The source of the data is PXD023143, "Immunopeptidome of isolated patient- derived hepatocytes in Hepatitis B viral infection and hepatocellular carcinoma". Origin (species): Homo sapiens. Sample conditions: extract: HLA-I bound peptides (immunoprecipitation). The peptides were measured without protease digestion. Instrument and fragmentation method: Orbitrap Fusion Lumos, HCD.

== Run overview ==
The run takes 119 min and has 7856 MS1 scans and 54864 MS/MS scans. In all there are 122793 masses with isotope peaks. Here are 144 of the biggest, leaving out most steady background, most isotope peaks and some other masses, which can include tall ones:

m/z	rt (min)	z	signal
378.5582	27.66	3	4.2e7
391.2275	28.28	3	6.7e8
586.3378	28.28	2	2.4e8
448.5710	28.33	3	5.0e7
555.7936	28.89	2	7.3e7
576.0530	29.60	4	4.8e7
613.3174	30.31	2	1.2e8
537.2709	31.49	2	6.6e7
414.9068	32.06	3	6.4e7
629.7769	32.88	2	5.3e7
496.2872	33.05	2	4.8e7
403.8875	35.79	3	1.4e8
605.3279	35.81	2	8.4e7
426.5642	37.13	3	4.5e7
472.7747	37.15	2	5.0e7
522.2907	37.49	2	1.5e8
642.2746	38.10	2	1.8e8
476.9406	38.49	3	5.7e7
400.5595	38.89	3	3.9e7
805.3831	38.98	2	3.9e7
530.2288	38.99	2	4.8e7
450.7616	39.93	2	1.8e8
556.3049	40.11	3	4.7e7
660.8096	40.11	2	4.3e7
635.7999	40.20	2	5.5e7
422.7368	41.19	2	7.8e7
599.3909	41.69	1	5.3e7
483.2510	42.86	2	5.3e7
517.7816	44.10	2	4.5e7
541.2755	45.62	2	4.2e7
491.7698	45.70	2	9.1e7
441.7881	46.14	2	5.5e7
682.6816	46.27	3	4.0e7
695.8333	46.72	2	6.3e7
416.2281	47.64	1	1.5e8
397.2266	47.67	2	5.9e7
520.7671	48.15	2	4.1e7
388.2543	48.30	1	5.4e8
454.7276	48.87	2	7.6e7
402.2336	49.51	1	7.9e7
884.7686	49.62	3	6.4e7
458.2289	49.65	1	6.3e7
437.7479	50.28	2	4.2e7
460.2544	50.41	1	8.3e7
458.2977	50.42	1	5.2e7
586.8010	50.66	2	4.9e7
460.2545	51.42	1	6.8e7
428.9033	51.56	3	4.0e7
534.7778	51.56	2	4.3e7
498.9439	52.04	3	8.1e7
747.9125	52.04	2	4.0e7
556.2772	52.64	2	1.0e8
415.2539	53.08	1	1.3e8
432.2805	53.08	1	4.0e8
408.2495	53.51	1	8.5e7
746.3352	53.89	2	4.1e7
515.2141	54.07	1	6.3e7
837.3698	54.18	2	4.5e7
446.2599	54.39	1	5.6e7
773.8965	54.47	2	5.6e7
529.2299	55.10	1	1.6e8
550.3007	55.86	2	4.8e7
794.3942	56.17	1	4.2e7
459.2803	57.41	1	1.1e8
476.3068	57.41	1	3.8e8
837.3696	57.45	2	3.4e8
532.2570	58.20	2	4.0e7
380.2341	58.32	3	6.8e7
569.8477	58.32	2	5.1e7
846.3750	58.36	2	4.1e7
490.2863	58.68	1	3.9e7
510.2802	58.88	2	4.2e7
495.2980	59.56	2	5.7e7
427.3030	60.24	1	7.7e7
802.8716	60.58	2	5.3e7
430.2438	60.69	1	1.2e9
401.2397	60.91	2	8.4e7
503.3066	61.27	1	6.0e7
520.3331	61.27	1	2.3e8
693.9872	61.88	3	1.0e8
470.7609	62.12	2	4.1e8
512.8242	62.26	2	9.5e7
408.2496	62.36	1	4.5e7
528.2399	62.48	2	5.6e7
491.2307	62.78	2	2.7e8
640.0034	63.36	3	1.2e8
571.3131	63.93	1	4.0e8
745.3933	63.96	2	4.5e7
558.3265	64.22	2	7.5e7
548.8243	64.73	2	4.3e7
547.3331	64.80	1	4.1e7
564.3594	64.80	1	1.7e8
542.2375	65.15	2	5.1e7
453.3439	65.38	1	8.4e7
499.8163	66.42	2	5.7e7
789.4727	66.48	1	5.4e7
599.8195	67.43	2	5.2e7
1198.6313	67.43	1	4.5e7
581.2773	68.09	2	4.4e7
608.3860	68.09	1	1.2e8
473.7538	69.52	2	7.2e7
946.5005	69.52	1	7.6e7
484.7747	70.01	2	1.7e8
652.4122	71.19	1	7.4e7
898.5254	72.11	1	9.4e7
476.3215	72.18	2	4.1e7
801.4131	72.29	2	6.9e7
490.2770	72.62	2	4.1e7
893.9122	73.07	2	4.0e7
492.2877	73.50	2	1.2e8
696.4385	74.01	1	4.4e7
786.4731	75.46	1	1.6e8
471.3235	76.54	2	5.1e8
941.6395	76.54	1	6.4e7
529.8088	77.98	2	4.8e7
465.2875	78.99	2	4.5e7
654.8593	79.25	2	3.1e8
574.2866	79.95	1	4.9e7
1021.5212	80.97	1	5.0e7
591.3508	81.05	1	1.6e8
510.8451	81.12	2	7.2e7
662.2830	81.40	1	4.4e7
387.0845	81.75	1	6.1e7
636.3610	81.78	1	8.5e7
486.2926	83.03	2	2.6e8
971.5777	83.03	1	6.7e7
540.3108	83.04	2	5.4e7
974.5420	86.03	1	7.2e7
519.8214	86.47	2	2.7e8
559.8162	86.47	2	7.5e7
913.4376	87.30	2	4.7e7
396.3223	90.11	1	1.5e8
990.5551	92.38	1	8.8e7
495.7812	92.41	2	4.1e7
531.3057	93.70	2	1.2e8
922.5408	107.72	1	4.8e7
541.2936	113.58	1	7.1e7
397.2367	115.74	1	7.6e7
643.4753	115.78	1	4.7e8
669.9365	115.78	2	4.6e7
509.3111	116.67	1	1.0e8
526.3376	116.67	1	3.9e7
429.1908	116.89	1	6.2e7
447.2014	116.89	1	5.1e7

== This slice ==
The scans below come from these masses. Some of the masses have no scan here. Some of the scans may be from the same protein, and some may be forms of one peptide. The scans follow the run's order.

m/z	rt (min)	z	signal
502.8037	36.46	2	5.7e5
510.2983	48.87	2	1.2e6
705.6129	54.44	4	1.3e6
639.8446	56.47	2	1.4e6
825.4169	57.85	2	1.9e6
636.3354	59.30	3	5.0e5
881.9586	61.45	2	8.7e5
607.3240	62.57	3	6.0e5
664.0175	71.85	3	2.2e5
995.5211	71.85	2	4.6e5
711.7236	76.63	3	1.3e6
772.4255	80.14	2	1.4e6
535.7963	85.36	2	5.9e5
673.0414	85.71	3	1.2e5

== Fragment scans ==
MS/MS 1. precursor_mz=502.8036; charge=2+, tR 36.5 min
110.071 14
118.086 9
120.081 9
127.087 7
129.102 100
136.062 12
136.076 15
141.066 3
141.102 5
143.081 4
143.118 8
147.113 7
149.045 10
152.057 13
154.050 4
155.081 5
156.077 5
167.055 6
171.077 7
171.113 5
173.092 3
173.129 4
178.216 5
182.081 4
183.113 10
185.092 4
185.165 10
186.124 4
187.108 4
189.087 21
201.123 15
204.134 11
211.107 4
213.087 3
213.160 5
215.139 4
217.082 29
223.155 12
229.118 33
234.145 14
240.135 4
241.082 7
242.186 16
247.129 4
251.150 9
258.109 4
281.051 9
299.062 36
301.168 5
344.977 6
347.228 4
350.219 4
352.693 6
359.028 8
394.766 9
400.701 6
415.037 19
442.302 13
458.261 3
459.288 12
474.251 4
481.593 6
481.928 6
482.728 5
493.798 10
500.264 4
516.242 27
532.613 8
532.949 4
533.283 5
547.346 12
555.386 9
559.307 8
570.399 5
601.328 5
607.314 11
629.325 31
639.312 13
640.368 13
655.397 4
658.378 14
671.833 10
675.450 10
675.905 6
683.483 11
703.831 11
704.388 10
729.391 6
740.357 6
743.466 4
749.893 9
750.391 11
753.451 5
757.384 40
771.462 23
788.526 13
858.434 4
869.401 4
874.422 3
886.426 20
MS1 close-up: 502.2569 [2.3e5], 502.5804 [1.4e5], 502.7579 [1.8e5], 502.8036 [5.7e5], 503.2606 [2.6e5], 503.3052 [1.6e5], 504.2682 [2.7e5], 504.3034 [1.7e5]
Annotated peaks: {"b2": 217.082, "b7": 771.462, "a2": 189.087, "b6": 658.378, "y2": 234.145, "y7": 788.526, "b6-H2O": 640.368, "y5": 547.346, "y8^2+": 459.288, "precursor-H2O^2+": 493.798, "y7^2+": 394.766, "b5": 559.307, "b7-H2O": 753.451, "a7": 743.466, "y3": 347.228, "y4-NH3^2+": 215.139, "b4": 458.261}
Shortlist:
1. SELKTVLKS [very strong]
Source protein: ATP synthase peripheral stalk subunit OSCP, mitochondrial (ATP5PO, P48047)

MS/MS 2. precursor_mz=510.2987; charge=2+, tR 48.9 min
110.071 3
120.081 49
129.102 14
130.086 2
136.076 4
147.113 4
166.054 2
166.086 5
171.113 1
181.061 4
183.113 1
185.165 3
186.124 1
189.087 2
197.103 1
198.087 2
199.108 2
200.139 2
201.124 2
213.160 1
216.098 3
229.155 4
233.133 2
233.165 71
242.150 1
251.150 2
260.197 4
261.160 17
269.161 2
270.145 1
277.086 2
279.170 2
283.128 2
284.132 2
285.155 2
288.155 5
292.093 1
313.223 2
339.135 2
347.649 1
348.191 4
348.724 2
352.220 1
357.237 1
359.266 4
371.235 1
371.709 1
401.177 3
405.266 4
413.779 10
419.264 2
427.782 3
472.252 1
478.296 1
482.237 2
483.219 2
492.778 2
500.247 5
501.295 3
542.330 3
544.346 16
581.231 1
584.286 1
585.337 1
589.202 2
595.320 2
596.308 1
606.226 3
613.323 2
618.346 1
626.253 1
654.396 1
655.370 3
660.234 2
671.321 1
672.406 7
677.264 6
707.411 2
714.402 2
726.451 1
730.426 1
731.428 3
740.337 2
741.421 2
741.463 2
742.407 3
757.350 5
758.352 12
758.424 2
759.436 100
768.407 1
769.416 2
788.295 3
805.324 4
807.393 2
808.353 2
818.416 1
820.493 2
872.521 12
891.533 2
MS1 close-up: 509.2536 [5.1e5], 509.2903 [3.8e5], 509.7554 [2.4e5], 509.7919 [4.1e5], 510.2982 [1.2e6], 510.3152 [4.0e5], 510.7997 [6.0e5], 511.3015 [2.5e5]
Annotated peaks: {"y7": 759.436, "a2": 233.165, "imm. F": 120.081, "b2": 261.160, "y5": 544.346, "y1-H2O": 129.102, "y8": 872.521, "y6": 672.406, "y1": 147.113, "y2": 260.197, "y3": 359.266, "b3": 348.191, "y7-NH3": 742.407, "internal SQGQ": 401.177, "precursor-H2O^2+": 501.295, "internal VL-CO": 185.165, "internal SQ": 216.098, "internal GQV": 285.155, "internal SQ-H2O": 198.087, "internal LS": 201.124, "y1-NH3": 130.086, "y7-H2O": 741.421, "internal VL": 213.160, "y7-NH3^2+": 371.709, "internal LS-H2O": 183.113}
Shortlist:
1. FLSQGQVLK [very strong]
Source protein: ATP synthase peripheral stalk subunit OSCP, mitochondrial (ATP5PO, P48047)

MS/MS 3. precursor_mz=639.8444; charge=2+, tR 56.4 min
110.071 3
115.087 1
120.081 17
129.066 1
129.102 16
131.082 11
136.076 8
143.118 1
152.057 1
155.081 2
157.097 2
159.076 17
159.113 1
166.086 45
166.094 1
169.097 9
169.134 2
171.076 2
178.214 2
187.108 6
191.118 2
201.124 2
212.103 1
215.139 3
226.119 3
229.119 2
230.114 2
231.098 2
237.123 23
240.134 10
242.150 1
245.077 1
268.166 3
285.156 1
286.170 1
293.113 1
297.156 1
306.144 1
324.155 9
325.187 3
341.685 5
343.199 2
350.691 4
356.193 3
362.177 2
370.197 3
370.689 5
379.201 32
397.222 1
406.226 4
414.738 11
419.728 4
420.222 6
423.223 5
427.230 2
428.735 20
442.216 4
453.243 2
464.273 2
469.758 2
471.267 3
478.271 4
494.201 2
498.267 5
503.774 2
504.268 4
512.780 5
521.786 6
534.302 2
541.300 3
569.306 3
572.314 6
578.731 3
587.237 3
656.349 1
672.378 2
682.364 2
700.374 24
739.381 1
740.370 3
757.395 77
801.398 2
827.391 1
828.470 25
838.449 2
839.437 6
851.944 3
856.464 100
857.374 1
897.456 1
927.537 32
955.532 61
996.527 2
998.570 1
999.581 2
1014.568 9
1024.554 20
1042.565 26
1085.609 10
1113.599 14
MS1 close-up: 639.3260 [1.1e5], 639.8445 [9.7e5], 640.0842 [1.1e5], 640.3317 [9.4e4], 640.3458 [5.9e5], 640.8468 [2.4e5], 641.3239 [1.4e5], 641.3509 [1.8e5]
Annotated peaks: {"b8": 856.464, "b7": 757.395, "b9": 955.532, "y1": 166.086, "a9": 927.537, "b7^2+": 379.201, "b10": 1042.565, "a8": 828.470, "b6": 700.374, "y2": 237.123, "b10-H2O": 1024.554, "b8^2+": 428.735, "imm. F": 120.081, "internal SA": 159.076, "internal GV-CO": 129.102, "b11": 1113.599, "internal SA-CO": 131.082, "a11": 1085.609, "internal VS-H2O": 169.097, "y3": 324.155, "a10": 1014.568, "b8-NH3^2+": 420.222, "internal VS": 187.108, "b8-NH3": 839.437, "b5": 572.314, "b10^2+": 521.786, "b7-NH3^2+": 370.689, "b10-H2O^2+": 512.780, "y4": 423.223, "b6-H2O^2+": 341.685, "b8-H2O^2+": 419.728, "b9^2+": 478.271, "b6^2+": 350.691, "b7-H2O^2+": 370.197, "b4": 471.267, "b7-NH3": 740.370, "b9-NH3^2+": 469.758, "internal LS": 201.124, "internal TQ": 230.114, "b8-H2O": 838.449, "internal GVVS": 343.199, "b6-H2O": 682.364, "a6": 672.378, "internal GV": 157.097, "y3-H2O": 306.144, "internal QGV": 285.156, "internal VS-CO": 159.113, "b7-H2O": 739.381, "internal TQ-H2O": 212.103}
Shortlist:
1. RLSNTQGVVSAF [very strong]
Source protein: ATP synthase peripheral stalk subunit OSCP, mitochondrial (ATP5PO, P48047)

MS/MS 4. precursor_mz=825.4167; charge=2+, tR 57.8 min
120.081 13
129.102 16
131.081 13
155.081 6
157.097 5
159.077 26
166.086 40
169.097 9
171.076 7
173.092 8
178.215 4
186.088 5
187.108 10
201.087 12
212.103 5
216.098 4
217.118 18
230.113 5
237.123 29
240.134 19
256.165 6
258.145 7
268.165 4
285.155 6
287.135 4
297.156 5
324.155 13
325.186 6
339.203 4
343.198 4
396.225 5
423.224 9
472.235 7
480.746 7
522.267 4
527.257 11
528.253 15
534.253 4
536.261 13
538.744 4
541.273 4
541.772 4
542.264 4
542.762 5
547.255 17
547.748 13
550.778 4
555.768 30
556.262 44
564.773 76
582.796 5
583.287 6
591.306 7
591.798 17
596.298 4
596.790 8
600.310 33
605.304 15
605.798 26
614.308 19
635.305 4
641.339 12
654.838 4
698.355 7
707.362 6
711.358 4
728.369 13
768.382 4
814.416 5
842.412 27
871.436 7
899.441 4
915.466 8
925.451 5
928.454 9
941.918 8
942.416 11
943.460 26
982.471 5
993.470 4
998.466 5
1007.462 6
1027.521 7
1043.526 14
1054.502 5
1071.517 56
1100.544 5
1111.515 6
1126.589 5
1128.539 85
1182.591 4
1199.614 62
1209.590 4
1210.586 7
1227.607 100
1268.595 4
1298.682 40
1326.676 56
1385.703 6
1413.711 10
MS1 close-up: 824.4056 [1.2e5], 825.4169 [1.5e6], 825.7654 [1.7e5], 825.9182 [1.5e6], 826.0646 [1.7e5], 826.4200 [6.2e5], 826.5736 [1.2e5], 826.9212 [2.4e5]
Relative to scan 3, this peptide measures about 371.14 Da heavier. Shared peaks include scan 3's y1, y2, y3 and y4. Moved by the same mass, divided by the ion's charge: that scan's b4 to 842.412 (b8 here), b5 to 943.460 (b9 here), b6 to 1071.517 (b10 here), b6^2+ to 536.261 (b10^2+ here), b7 to 1128.539 (b11 here).
Annotated peaks: {"b12": 1227.607, "b11": 1128.539, "b11^2+": 564.773, "a12": 1199.614, "b10": 1071.517, "b13": 1326.676, "b11-NH3^2+": 556.262, "a13": 1298.682, "y1": 166.086, "b11-H2O^2+": 555.768, "y2": 237.123, "b8": 842.412, "internal SA": 159.077, "b9": 943.460, "b12-NH3^2+": 605.798, "b12^2+": 614.308, "internal VSA-H2O": 240.134, "internal GV-CO": 129.102, "b5": 528.253, "b12-H2O^2+": 605.304, "a10": 1043.526, "y3": 324.155, "b7": 728.369, "imm. F": 120.081, "internal SA-CO": 131.081, "b10^2+": 536.261, "b2": 201.087, "b6": 641.339, "b10-H2O^2+": 527.257, "internal VS": 187.108, "b14": 1413.711, "y4": 423.224, "internal VS-H2O": 169.097, "a2": 173.092, "a9": 915.466, "b9^2+": 472.235, "b12-NH3": 1210.586, "internal VSA": 258.145, "b14-H2O^2+": 698.355, "b11-NH3": 1111.515, "internal QGV": 285.155, "internal GVV": 256.165, "a11": 1100.544, "internal TQ-H2O": 212.103, "internal TQ": 230.113, "internal GV": 157.097, "internal QG": 186.088, "a8": 814.416, "b9-H2O": 925.451, "b12-H2O": 1209.590, "internal NT": 216.098, "internal GVVS": 343.198, "a3": 287.135, "b13-H2O^2+": 654.838}
Shortlist:
1. AENGRLSNTQGVVSAF [very strong]
Source protein: ATP synthase peripheral stalk subunit OSCP, mitochondrial (ATP5PO, P48047)

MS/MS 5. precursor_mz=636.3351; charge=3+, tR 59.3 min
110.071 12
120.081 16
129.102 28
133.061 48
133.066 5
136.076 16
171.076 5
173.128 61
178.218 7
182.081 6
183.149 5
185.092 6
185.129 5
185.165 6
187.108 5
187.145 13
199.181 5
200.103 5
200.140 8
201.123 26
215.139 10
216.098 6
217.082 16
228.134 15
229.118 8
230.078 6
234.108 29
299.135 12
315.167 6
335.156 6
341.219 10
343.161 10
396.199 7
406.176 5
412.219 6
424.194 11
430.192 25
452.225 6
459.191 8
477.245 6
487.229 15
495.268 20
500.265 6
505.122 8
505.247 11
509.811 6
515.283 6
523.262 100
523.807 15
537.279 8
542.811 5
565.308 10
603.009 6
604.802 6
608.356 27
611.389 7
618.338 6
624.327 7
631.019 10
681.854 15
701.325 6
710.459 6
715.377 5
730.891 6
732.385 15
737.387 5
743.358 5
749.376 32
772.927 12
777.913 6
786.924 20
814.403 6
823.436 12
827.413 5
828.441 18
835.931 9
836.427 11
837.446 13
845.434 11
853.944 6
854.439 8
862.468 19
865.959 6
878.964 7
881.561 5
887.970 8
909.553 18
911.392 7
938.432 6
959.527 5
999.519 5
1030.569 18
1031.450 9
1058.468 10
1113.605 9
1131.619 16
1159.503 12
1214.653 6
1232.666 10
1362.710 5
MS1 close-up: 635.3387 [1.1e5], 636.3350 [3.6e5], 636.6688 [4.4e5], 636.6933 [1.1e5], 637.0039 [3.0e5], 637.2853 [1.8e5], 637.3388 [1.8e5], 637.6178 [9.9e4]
Annotated peaks: {"a2": 173.128, "y1": 133.061, "y2": 234.108, "b2": 201.123, "b4": 430.192, "b14^2+": 786.924, "b15-H2O^2+": 828.441, "y2-NH3": 217.082, "imm. F": 120.081, "b12^2+": 681.854, "b15^2+": 837.446, "y15-NH3^2+": 845.434, "internal LND": 343.161, "y15^2+ 13C": 854.439, "b16^2+": 887.970, "b16-H2O^2+": 878.964, "y3": 335.156, "y2-H2O": 216.098, "y13-NH3^2+": 730.891, "b14-H2O^2+": 777.913, "y15^2+": 853.944, "b3": 315.167, "b12": 1362.710}
Shortlist:
1. SLNDITAKERFSPLTTN [strong]
Source protein: ATP synthase peripheral stalk subunit OSCP, mitochondrial (ATP5PO, P48047)

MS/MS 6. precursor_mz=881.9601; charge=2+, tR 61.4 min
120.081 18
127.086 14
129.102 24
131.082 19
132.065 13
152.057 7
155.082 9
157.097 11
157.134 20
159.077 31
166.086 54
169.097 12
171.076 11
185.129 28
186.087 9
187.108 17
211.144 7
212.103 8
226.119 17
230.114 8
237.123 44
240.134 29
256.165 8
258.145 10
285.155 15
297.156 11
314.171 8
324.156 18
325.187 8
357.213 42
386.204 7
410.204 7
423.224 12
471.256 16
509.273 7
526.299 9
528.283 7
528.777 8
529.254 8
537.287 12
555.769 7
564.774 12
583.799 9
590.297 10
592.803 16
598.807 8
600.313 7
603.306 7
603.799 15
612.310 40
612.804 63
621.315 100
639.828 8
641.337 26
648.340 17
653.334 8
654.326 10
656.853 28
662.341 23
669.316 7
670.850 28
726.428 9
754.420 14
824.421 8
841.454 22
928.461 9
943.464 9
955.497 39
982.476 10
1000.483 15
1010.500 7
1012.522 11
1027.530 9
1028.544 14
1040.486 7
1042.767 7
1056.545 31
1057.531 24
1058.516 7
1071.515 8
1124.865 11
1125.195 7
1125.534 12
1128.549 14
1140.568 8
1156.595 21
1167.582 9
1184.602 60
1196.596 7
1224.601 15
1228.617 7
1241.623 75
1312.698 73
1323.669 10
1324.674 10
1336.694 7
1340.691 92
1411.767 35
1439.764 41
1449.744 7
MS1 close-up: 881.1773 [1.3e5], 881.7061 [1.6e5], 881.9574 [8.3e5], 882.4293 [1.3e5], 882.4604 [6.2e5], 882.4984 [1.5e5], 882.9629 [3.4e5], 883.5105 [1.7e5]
Compared with scan 4, the neutral mass is about 113.09 Da heavier. Recurring here: that scan's y1, y2, y3 and y4. Moved by the same mass: scan 4's b2 to 314.171 (b3 here), b5 to 641.337 (b6 here), b6 to 754.420 (b7 here), b7 to 841.454 (b8 here), b8 to 955.497 (b9 here).
Annotated peaks: {"b12^2+": 621.315, "b13": 1340.691, "b12": 1241.623, "a13": 1312.698, "b12-NH3^2+": 612.804, "b11": 1184.602, "y1": 166.086, "y2": 237.123, "internal VVSA": 357.213, "b14": 1439.764, "b12-H2O^2+": 612.310, "b9": 955.497, "a14": 1411.767, "b10": 1056.545, "internal SA": 159.077, "internal VSA-H2O": 240.134, "b13^2+": 670.850, "b2": 185.129, "b6": 641.337, "internal GV-CO": 129.102, "b13-NH3^2+": 662.341, "b8": 841.454, "a2": 157.134, "internal SA-CO": 131.082, "imm. F": 120.081, "y3": 324.156, "internal VS": 187.108, "b11^2+": 592.803, "internal QGV": 285.155, "b12-NH3": 1224.601, "a10": 1028.544, "b7": 754.420, "internal VS-H2O": 169.097, "y4": 423.224, "internal GV": 157.097, "b13-NH3 13C": 1324.674, "internal VSA": 258.145, "b13-NH3": 1323.669, "internal QG": 186.087, "b11-H2O^2+": 583.799, "b11-NH3": 1167.582, "a7": 726.428, "b10^2+": 528.777, "internal TQ-H2O": 212.103, "b3": 314.171, "internal TQ": 230.114, "internal GVV": 256.165, "b8-NH3": 824.421, "y14": 1449.744, "internal TQGV": 386.204, "b4-H2O": 410.204}
Shortlist:
1. LAENGRLSNTQGVVSAF [very strong]
Source protein: ATP synthase peripheral stalk subunit OSCP, mitochondrial (ATP5PO, P48047)

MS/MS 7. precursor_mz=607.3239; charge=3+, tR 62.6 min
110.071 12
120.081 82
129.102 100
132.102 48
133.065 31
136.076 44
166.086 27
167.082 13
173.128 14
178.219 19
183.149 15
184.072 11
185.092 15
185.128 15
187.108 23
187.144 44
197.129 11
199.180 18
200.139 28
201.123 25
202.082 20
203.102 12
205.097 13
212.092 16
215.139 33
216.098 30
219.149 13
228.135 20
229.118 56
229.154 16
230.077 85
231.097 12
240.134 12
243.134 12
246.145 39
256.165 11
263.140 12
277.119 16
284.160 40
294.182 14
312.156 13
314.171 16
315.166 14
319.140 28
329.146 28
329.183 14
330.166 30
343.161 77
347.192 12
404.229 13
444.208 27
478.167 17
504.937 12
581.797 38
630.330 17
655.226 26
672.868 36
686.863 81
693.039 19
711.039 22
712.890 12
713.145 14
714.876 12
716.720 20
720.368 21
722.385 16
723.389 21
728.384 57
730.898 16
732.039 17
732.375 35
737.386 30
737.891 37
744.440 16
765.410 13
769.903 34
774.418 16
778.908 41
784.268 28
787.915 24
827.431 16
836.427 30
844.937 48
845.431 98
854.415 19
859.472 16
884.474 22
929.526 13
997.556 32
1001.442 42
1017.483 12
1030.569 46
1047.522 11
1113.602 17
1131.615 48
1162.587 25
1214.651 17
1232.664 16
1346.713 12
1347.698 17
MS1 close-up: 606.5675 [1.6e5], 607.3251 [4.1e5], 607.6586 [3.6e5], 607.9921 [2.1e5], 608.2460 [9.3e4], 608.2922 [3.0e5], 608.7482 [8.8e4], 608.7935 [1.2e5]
Annotated peaks: {"b2": 230.077, "imm. F": 120.081, "b12^2+": 686.863, "b3": 343.161, "y7-NH3": 728.384, "y2-NH3": 229.118, "b15^2+": 844.937, "y1": 132.102, "y9-H2O": 1030.569, "b14-H2O^2+": 778.908, "y2": 246.145, "b10^2+": 581.797, "b13^2+ 13C": 737.891, "y3-NH3": 330.166, "b15-NH3^2+": 836.427, "b13^2+": 737.386, "b4": 444.208, "b10": 1162.587, "b14^2+": 787.915, "y2-H2O": 228.135, "a2": 202.082, "b11^2+": 630.330, "y13-NH3^2+": 730.898, "a3": 315.166, "y3-H2O": 329.183, "y3": 347.192}
Shortlist:
1. NDITAKERFSPLTTNL [very strong]
Source protein: ATP synthase peripheral stalk subunit OSCP, mitochondrial (ATP5PO, P48047)

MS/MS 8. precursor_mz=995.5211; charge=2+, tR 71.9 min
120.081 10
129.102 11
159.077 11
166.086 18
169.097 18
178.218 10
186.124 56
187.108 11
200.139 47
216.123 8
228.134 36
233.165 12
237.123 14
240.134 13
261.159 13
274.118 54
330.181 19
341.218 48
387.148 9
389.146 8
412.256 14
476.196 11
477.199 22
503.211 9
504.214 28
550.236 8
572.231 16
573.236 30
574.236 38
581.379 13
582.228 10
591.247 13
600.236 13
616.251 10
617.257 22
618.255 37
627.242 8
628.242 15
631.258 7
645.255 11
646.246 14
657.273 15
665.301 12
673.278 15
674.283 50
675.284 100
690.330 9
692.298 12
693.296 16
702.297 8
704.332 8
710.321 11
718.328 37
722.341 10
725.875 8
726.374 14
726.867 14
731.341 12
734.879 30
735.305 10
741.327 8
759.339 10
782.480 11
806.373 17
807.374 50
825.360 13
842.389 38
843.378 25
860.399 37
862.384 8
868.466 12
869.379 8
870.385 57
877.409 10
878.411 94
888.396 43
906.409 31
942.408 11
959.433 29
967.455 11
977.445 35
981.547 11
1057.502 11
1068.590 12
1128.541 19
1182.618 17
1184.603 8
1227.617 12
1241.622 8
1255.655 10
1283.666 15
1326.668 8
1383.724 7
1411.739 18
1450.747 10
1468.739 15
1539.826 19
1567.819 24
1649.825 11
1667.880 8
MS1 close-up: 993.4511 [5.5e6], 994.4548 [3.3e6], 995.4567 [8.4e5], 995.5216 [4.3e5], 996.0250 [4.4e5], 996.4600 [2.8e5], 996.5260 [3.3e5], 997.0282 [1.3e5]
Compared with scan 6, the neutral mass is about 227.12 Da heavier. The peaks in common include that scan's y1 and y2. Shifted by that mass: that scan's b2 to 412.256 (b4 here), b6 to 868.466 (b8 here), b7 to 981.547 (b9 here), b9 to 1182.618 (b11 here), b10 to 1283.666 (b12 here).
Annotated peaks: {"b3": 341.218, "a2": 200.139, "b2": 228.134, "b14^2+": 734.879, "b15": 1567.819, "a15": 1539.826, "y1": 166.086, "b13": 1411.739, "b11": 1182.618, "b14": 1468.739, "b12": 1283.666, "y2": 237.123, "b14-H2O^2+ 13C": 726.374, "b4": 412.256, "b8": 868.466, "y16": 1649.825, "b9": 981.547, "b14-H2O": 1450.747, "imm. F": 120.081, "b14-H2O^2+": 725.875}
Shortlist:
1. NLLAENGRLSNTQGVVSAF [very strong]
Source protein: ATP synthase peripheral stalk subunit OSCP, mitochondrial (ATP5PO, P48047)

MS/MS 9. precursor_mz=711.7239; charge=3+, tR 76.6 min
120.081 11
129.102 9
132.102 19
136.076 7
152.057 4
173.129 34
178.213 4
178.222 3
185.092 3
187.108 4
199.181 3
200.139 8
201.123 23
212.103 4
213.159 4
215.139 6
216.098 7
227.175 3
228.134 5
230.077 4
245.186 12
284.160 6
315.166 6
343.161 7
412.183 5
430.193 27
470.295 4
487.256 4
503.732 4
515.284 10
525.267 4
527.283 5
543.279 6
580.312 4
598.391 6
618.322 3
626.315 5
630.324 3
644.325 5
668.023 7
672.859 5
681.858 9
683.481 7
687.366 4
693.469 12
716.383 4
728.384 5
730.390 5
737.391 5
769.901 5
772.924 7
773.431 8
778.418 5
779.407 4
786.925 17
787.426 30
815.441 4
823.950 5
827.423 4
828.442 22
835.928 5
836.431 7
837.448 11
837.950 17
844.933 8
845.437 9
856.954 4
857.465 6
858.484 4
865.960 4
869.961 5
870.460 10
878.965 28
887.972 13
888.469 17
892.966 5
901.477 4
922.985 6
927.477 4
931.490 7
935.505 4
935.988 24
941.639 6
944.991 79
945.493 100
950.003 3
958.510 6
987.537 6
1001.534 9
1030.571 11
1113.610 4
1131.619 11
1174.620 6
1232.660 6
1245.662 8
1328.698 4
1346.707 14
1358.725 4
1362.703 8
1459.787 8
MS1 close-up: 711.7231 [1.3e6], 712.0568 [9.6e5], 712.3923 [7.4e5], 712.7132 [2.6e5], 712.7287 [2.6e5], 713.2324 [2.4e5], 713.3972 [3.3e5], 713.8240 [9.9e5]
Compared with scan 5, this peptide measures about 226.17 Da heavier. Shared peaks include scan 5's b2, b3, b4, b12, b12^2+, b14^2+, b15^2+ and b16^2+.
Annotated peaks: {"b17^2+ 13C": 945.493, "b17^2+": 944.991, "a2": 173.129, "y14-NH3^2+": 787.426, "b16-H2O^2+": 878.965, "b4": 430.193, "b17-H2O^2+": 935.988, "b2": 201.123, "b15-H2O^2+": 828.442, "y1": 132.102, "b14^2+": 786.925, "b15^2+ 13C": 837.950, "b16^2+ 13C": 888.469, "b16^2+": 887.972, "y2": 245.186, "imm. F": 120.081, "b15^2+": 837.448, "a5": 515.284, "b12^2+": 681.858, "b18^2+": 1001.534, "b12": 1362.703, "internal AK": 200.139, "internal LND": 343.161, "internal TN": 216.098, "y17-NH3^2+": 958.510, "b5": 543.279, "internal IT": 215.139, "b3": 315.166, "b6": 644.325, "internal LN": 228.134, "b14-NH3^2+": 778.418, "b4-H2O": 412.183, "internal PLTTN": 527.283, "b6-H2O": 626.315, "y8": 858.484, "internal ND": 230.077, "b5-H2O": 525.267, "y2-H2O": 227.175, "internal SP": 185.092}
Shortlist:
1. SLNDITAKERFSPLTTNLI [very strong]
Source protein: ATP synthase peripheral stalk subunit OSCP, mitochondrial (ATP5PO, P48047)

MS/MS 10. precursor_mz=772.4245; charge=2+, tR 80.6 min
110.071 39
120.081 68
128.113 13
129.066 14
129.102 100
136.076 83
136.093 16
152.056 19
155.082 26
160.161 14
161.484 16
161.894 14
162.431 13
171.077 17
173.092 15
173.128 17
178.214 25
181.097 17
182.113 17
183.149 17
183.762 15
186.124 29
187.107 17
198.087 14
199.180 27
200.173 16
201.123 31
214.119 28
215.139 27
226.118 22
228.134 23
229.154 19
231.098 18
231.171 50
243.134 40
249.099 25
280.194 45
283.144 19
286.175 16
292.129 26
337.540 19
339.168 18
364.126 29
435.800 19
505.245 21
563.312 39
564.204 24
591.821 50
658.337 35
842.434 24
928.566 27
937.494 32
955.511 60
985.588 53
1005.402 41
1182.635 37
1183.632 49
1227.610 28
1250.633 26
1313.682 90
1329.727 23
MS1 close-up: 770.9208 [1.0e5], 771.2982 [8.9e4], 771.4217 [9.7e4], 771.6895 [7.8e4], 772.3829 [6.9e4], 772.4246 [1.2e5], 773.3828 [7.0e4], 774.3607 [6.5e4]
Annotated peaks: {"b13": 1313.682, "b9": 955.511, "b12^2+": 591.821, "y2": 231.171, "b12 13C": 1183.632, "b2": 243.134, "b11^2+": 563.312, "b12": 1182.635, "b6": 658.337, "b9-H2O": 937.494, "a2": 215.139, "b8": 842.434, "internal LGG": 228.134, "a3": 286.175}
Shortlist:
1. LEAKTDPSILGGMIV [very strong]
Source protein: ATP synthase peripheral stalk subunit OSCP, mitochondrial (ATP5PO, P48047)

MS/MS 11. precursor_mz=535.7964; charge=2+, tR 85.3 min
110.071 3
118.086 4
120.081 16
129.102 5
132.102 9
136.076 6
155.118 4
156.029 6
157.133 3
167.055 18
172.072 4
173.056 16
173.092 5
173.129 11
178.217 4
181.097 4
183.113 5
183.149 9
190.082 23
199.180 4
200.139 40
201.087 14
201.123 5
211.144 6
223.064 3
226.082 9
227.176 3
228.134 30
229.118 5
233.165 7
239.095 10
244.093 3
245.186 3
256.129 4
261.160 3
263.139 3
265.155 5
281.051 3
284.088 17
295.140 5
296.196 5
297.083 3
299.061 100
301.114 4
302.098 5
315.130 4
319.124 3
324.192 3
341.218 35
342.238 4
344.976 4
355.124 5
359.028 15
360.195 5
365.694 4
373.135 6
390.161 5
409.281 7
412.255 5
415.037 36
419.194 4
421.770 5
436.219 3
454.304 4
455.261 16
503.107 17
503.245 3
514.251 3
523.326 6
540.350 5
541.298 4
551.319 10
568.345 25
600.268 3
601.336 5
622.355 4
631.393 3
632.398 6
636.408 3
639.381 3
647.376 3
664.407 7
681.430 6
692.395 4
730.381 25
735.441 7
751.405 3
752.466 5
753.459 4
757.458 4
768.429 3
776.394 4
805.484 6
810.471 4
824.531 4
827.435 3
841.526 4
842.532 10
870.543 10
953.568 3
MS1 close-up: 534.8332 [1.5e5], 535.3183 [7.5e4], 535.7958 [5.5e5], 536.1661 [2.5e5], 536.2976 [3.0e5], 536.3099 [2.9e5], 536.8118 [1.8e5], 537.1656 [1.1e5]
Annotated peaks: {"a2": 200.139, "b3": 341.218, "b2": 228.134, "b5": 568.345, "y2": 190.082, "b4": 455.261, "y2-NH3": 173.056, "b5-NH3": 551.319, "b7-NH3": 735.441, "b6-NH3": 664.407, "y4-NH3": 373.135, "b6": 681.430, "y4": 390.161, "y3-NH3": 302.098, "internal NLLA": 412.255, "a5": 540.350, "b7": 752.466, "internal AEN": 315.130, "internal LINL": 454.304, "y3-H2O": 301.114, "y2-H2O": 172.072, "y5": 503.245, "y3": 319.124, "b3-NH3": 324.192}
Shortlist:
1. NLINLLAENG [very strong]
Source protein: ATP synthase peripheral stalk subunit OSCP, mitochondrial (ATP5PO, P48047)

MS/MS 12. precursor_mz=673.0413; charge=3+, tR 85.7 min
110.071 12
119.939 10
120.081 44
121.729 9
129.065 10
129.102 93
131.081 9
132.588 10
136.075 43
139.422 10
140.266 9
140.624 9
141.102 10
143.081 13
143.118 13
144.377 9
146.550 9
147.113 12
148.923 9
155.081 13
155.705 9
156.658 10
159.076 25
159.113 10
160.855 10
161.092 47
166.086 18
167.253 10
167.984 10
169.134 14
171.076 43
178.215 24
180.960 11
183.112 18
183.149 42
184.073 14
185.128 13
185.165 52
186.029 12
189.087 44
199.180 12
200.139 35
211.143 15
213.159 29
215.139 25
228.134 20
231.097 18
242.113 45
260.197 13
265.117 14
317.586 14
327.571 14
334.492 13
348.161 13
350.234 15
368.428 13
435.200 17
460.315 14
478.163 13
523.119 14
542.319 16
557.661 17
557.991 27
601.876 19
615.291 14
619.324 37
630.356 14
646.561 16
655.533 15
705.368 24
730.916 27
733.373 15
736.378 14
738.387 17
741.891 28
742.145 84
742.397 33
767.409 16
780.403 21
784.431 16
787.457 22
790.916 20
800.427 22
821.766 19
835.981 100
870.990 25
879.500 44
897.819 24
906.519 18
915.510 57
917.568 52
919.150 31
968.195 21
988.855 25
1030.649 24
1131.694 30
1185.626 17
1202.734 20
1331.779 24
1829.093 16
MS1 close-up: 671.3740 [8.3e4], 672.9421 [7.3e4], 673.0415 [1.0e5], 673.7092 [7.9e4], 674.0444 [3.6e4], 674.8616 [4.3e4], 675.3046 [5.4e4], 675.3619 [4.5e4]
Annotated peaks: {"y15^2+": 835.981, "y1-H2O": 129.102, "y8": 917.568, "a2": 161.092, "b3-H2O": 242.113, "b2": 189.087, "y16^2+": 879.500, "b2-H2O": 171.076, "y10": 1131.694, "y13^2+": 730.916, "y16-NH3^2+": 870.990, "y12": 1331.779, "y9": 1030.649, "y14^2+": 787.457, "y11": 1202.734, "y11^2+": 601.876, "y4": 460.315, "y2": 260.197, "y1": 147.113}
Shortlist:
1. TSASPLEEATLSELKTVLK [very strong]
Source protein: ATP synthase peripheral stalk subunit OSCP, mitochondrial (ATP5PO, P48047)

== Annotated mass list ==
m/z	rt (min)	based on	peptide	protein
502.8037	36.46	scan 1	SELKTVLKS	ATP5PO
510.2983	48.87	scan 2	FLSQGQVLK	ATP5PO
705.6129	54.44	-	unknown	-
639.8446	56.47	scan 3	RLSNTQGVVSAF	ATP5PO
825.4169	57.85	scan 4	AENGRLSNTQGVVSAF	ATP5PO
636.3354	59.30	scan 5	SLNDITAKERFSPLTTN	ATP5PO
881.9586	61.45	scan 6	LAENGRLSNTQGVVSAF	ATP5PO
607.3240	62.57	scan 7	NDITAKERFSPLTTNL	ATP5PO
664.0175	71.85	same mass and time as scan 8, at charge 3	NLLAENGRLSNTQGVVSAF	ATP5PO
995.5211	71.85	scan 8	NLLAENGRLSNTQGVVSAF	ATP5PO
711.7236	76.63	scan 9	SLNDITAKERFSPLTTNLI	ATP5PO
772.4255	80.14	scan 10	LEAKTDPSILGGMIV	ATP5PO
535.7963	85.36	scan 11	NLINLLAENG	ATP5PO
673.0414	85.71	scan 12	TSASPLEEATLSELKTVLK	ATP5PO

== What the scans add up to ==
- Scans 1, 2, 3, 4, 5, 6, 7, 8, 9, 10, 11 and 12: 12 peptides of ATP synthase peripheral stalk subunit OSCP, mitochondrial (ATP5PO, P48047). These scans cover residues 91-128 and 144-187 of its 213 residues.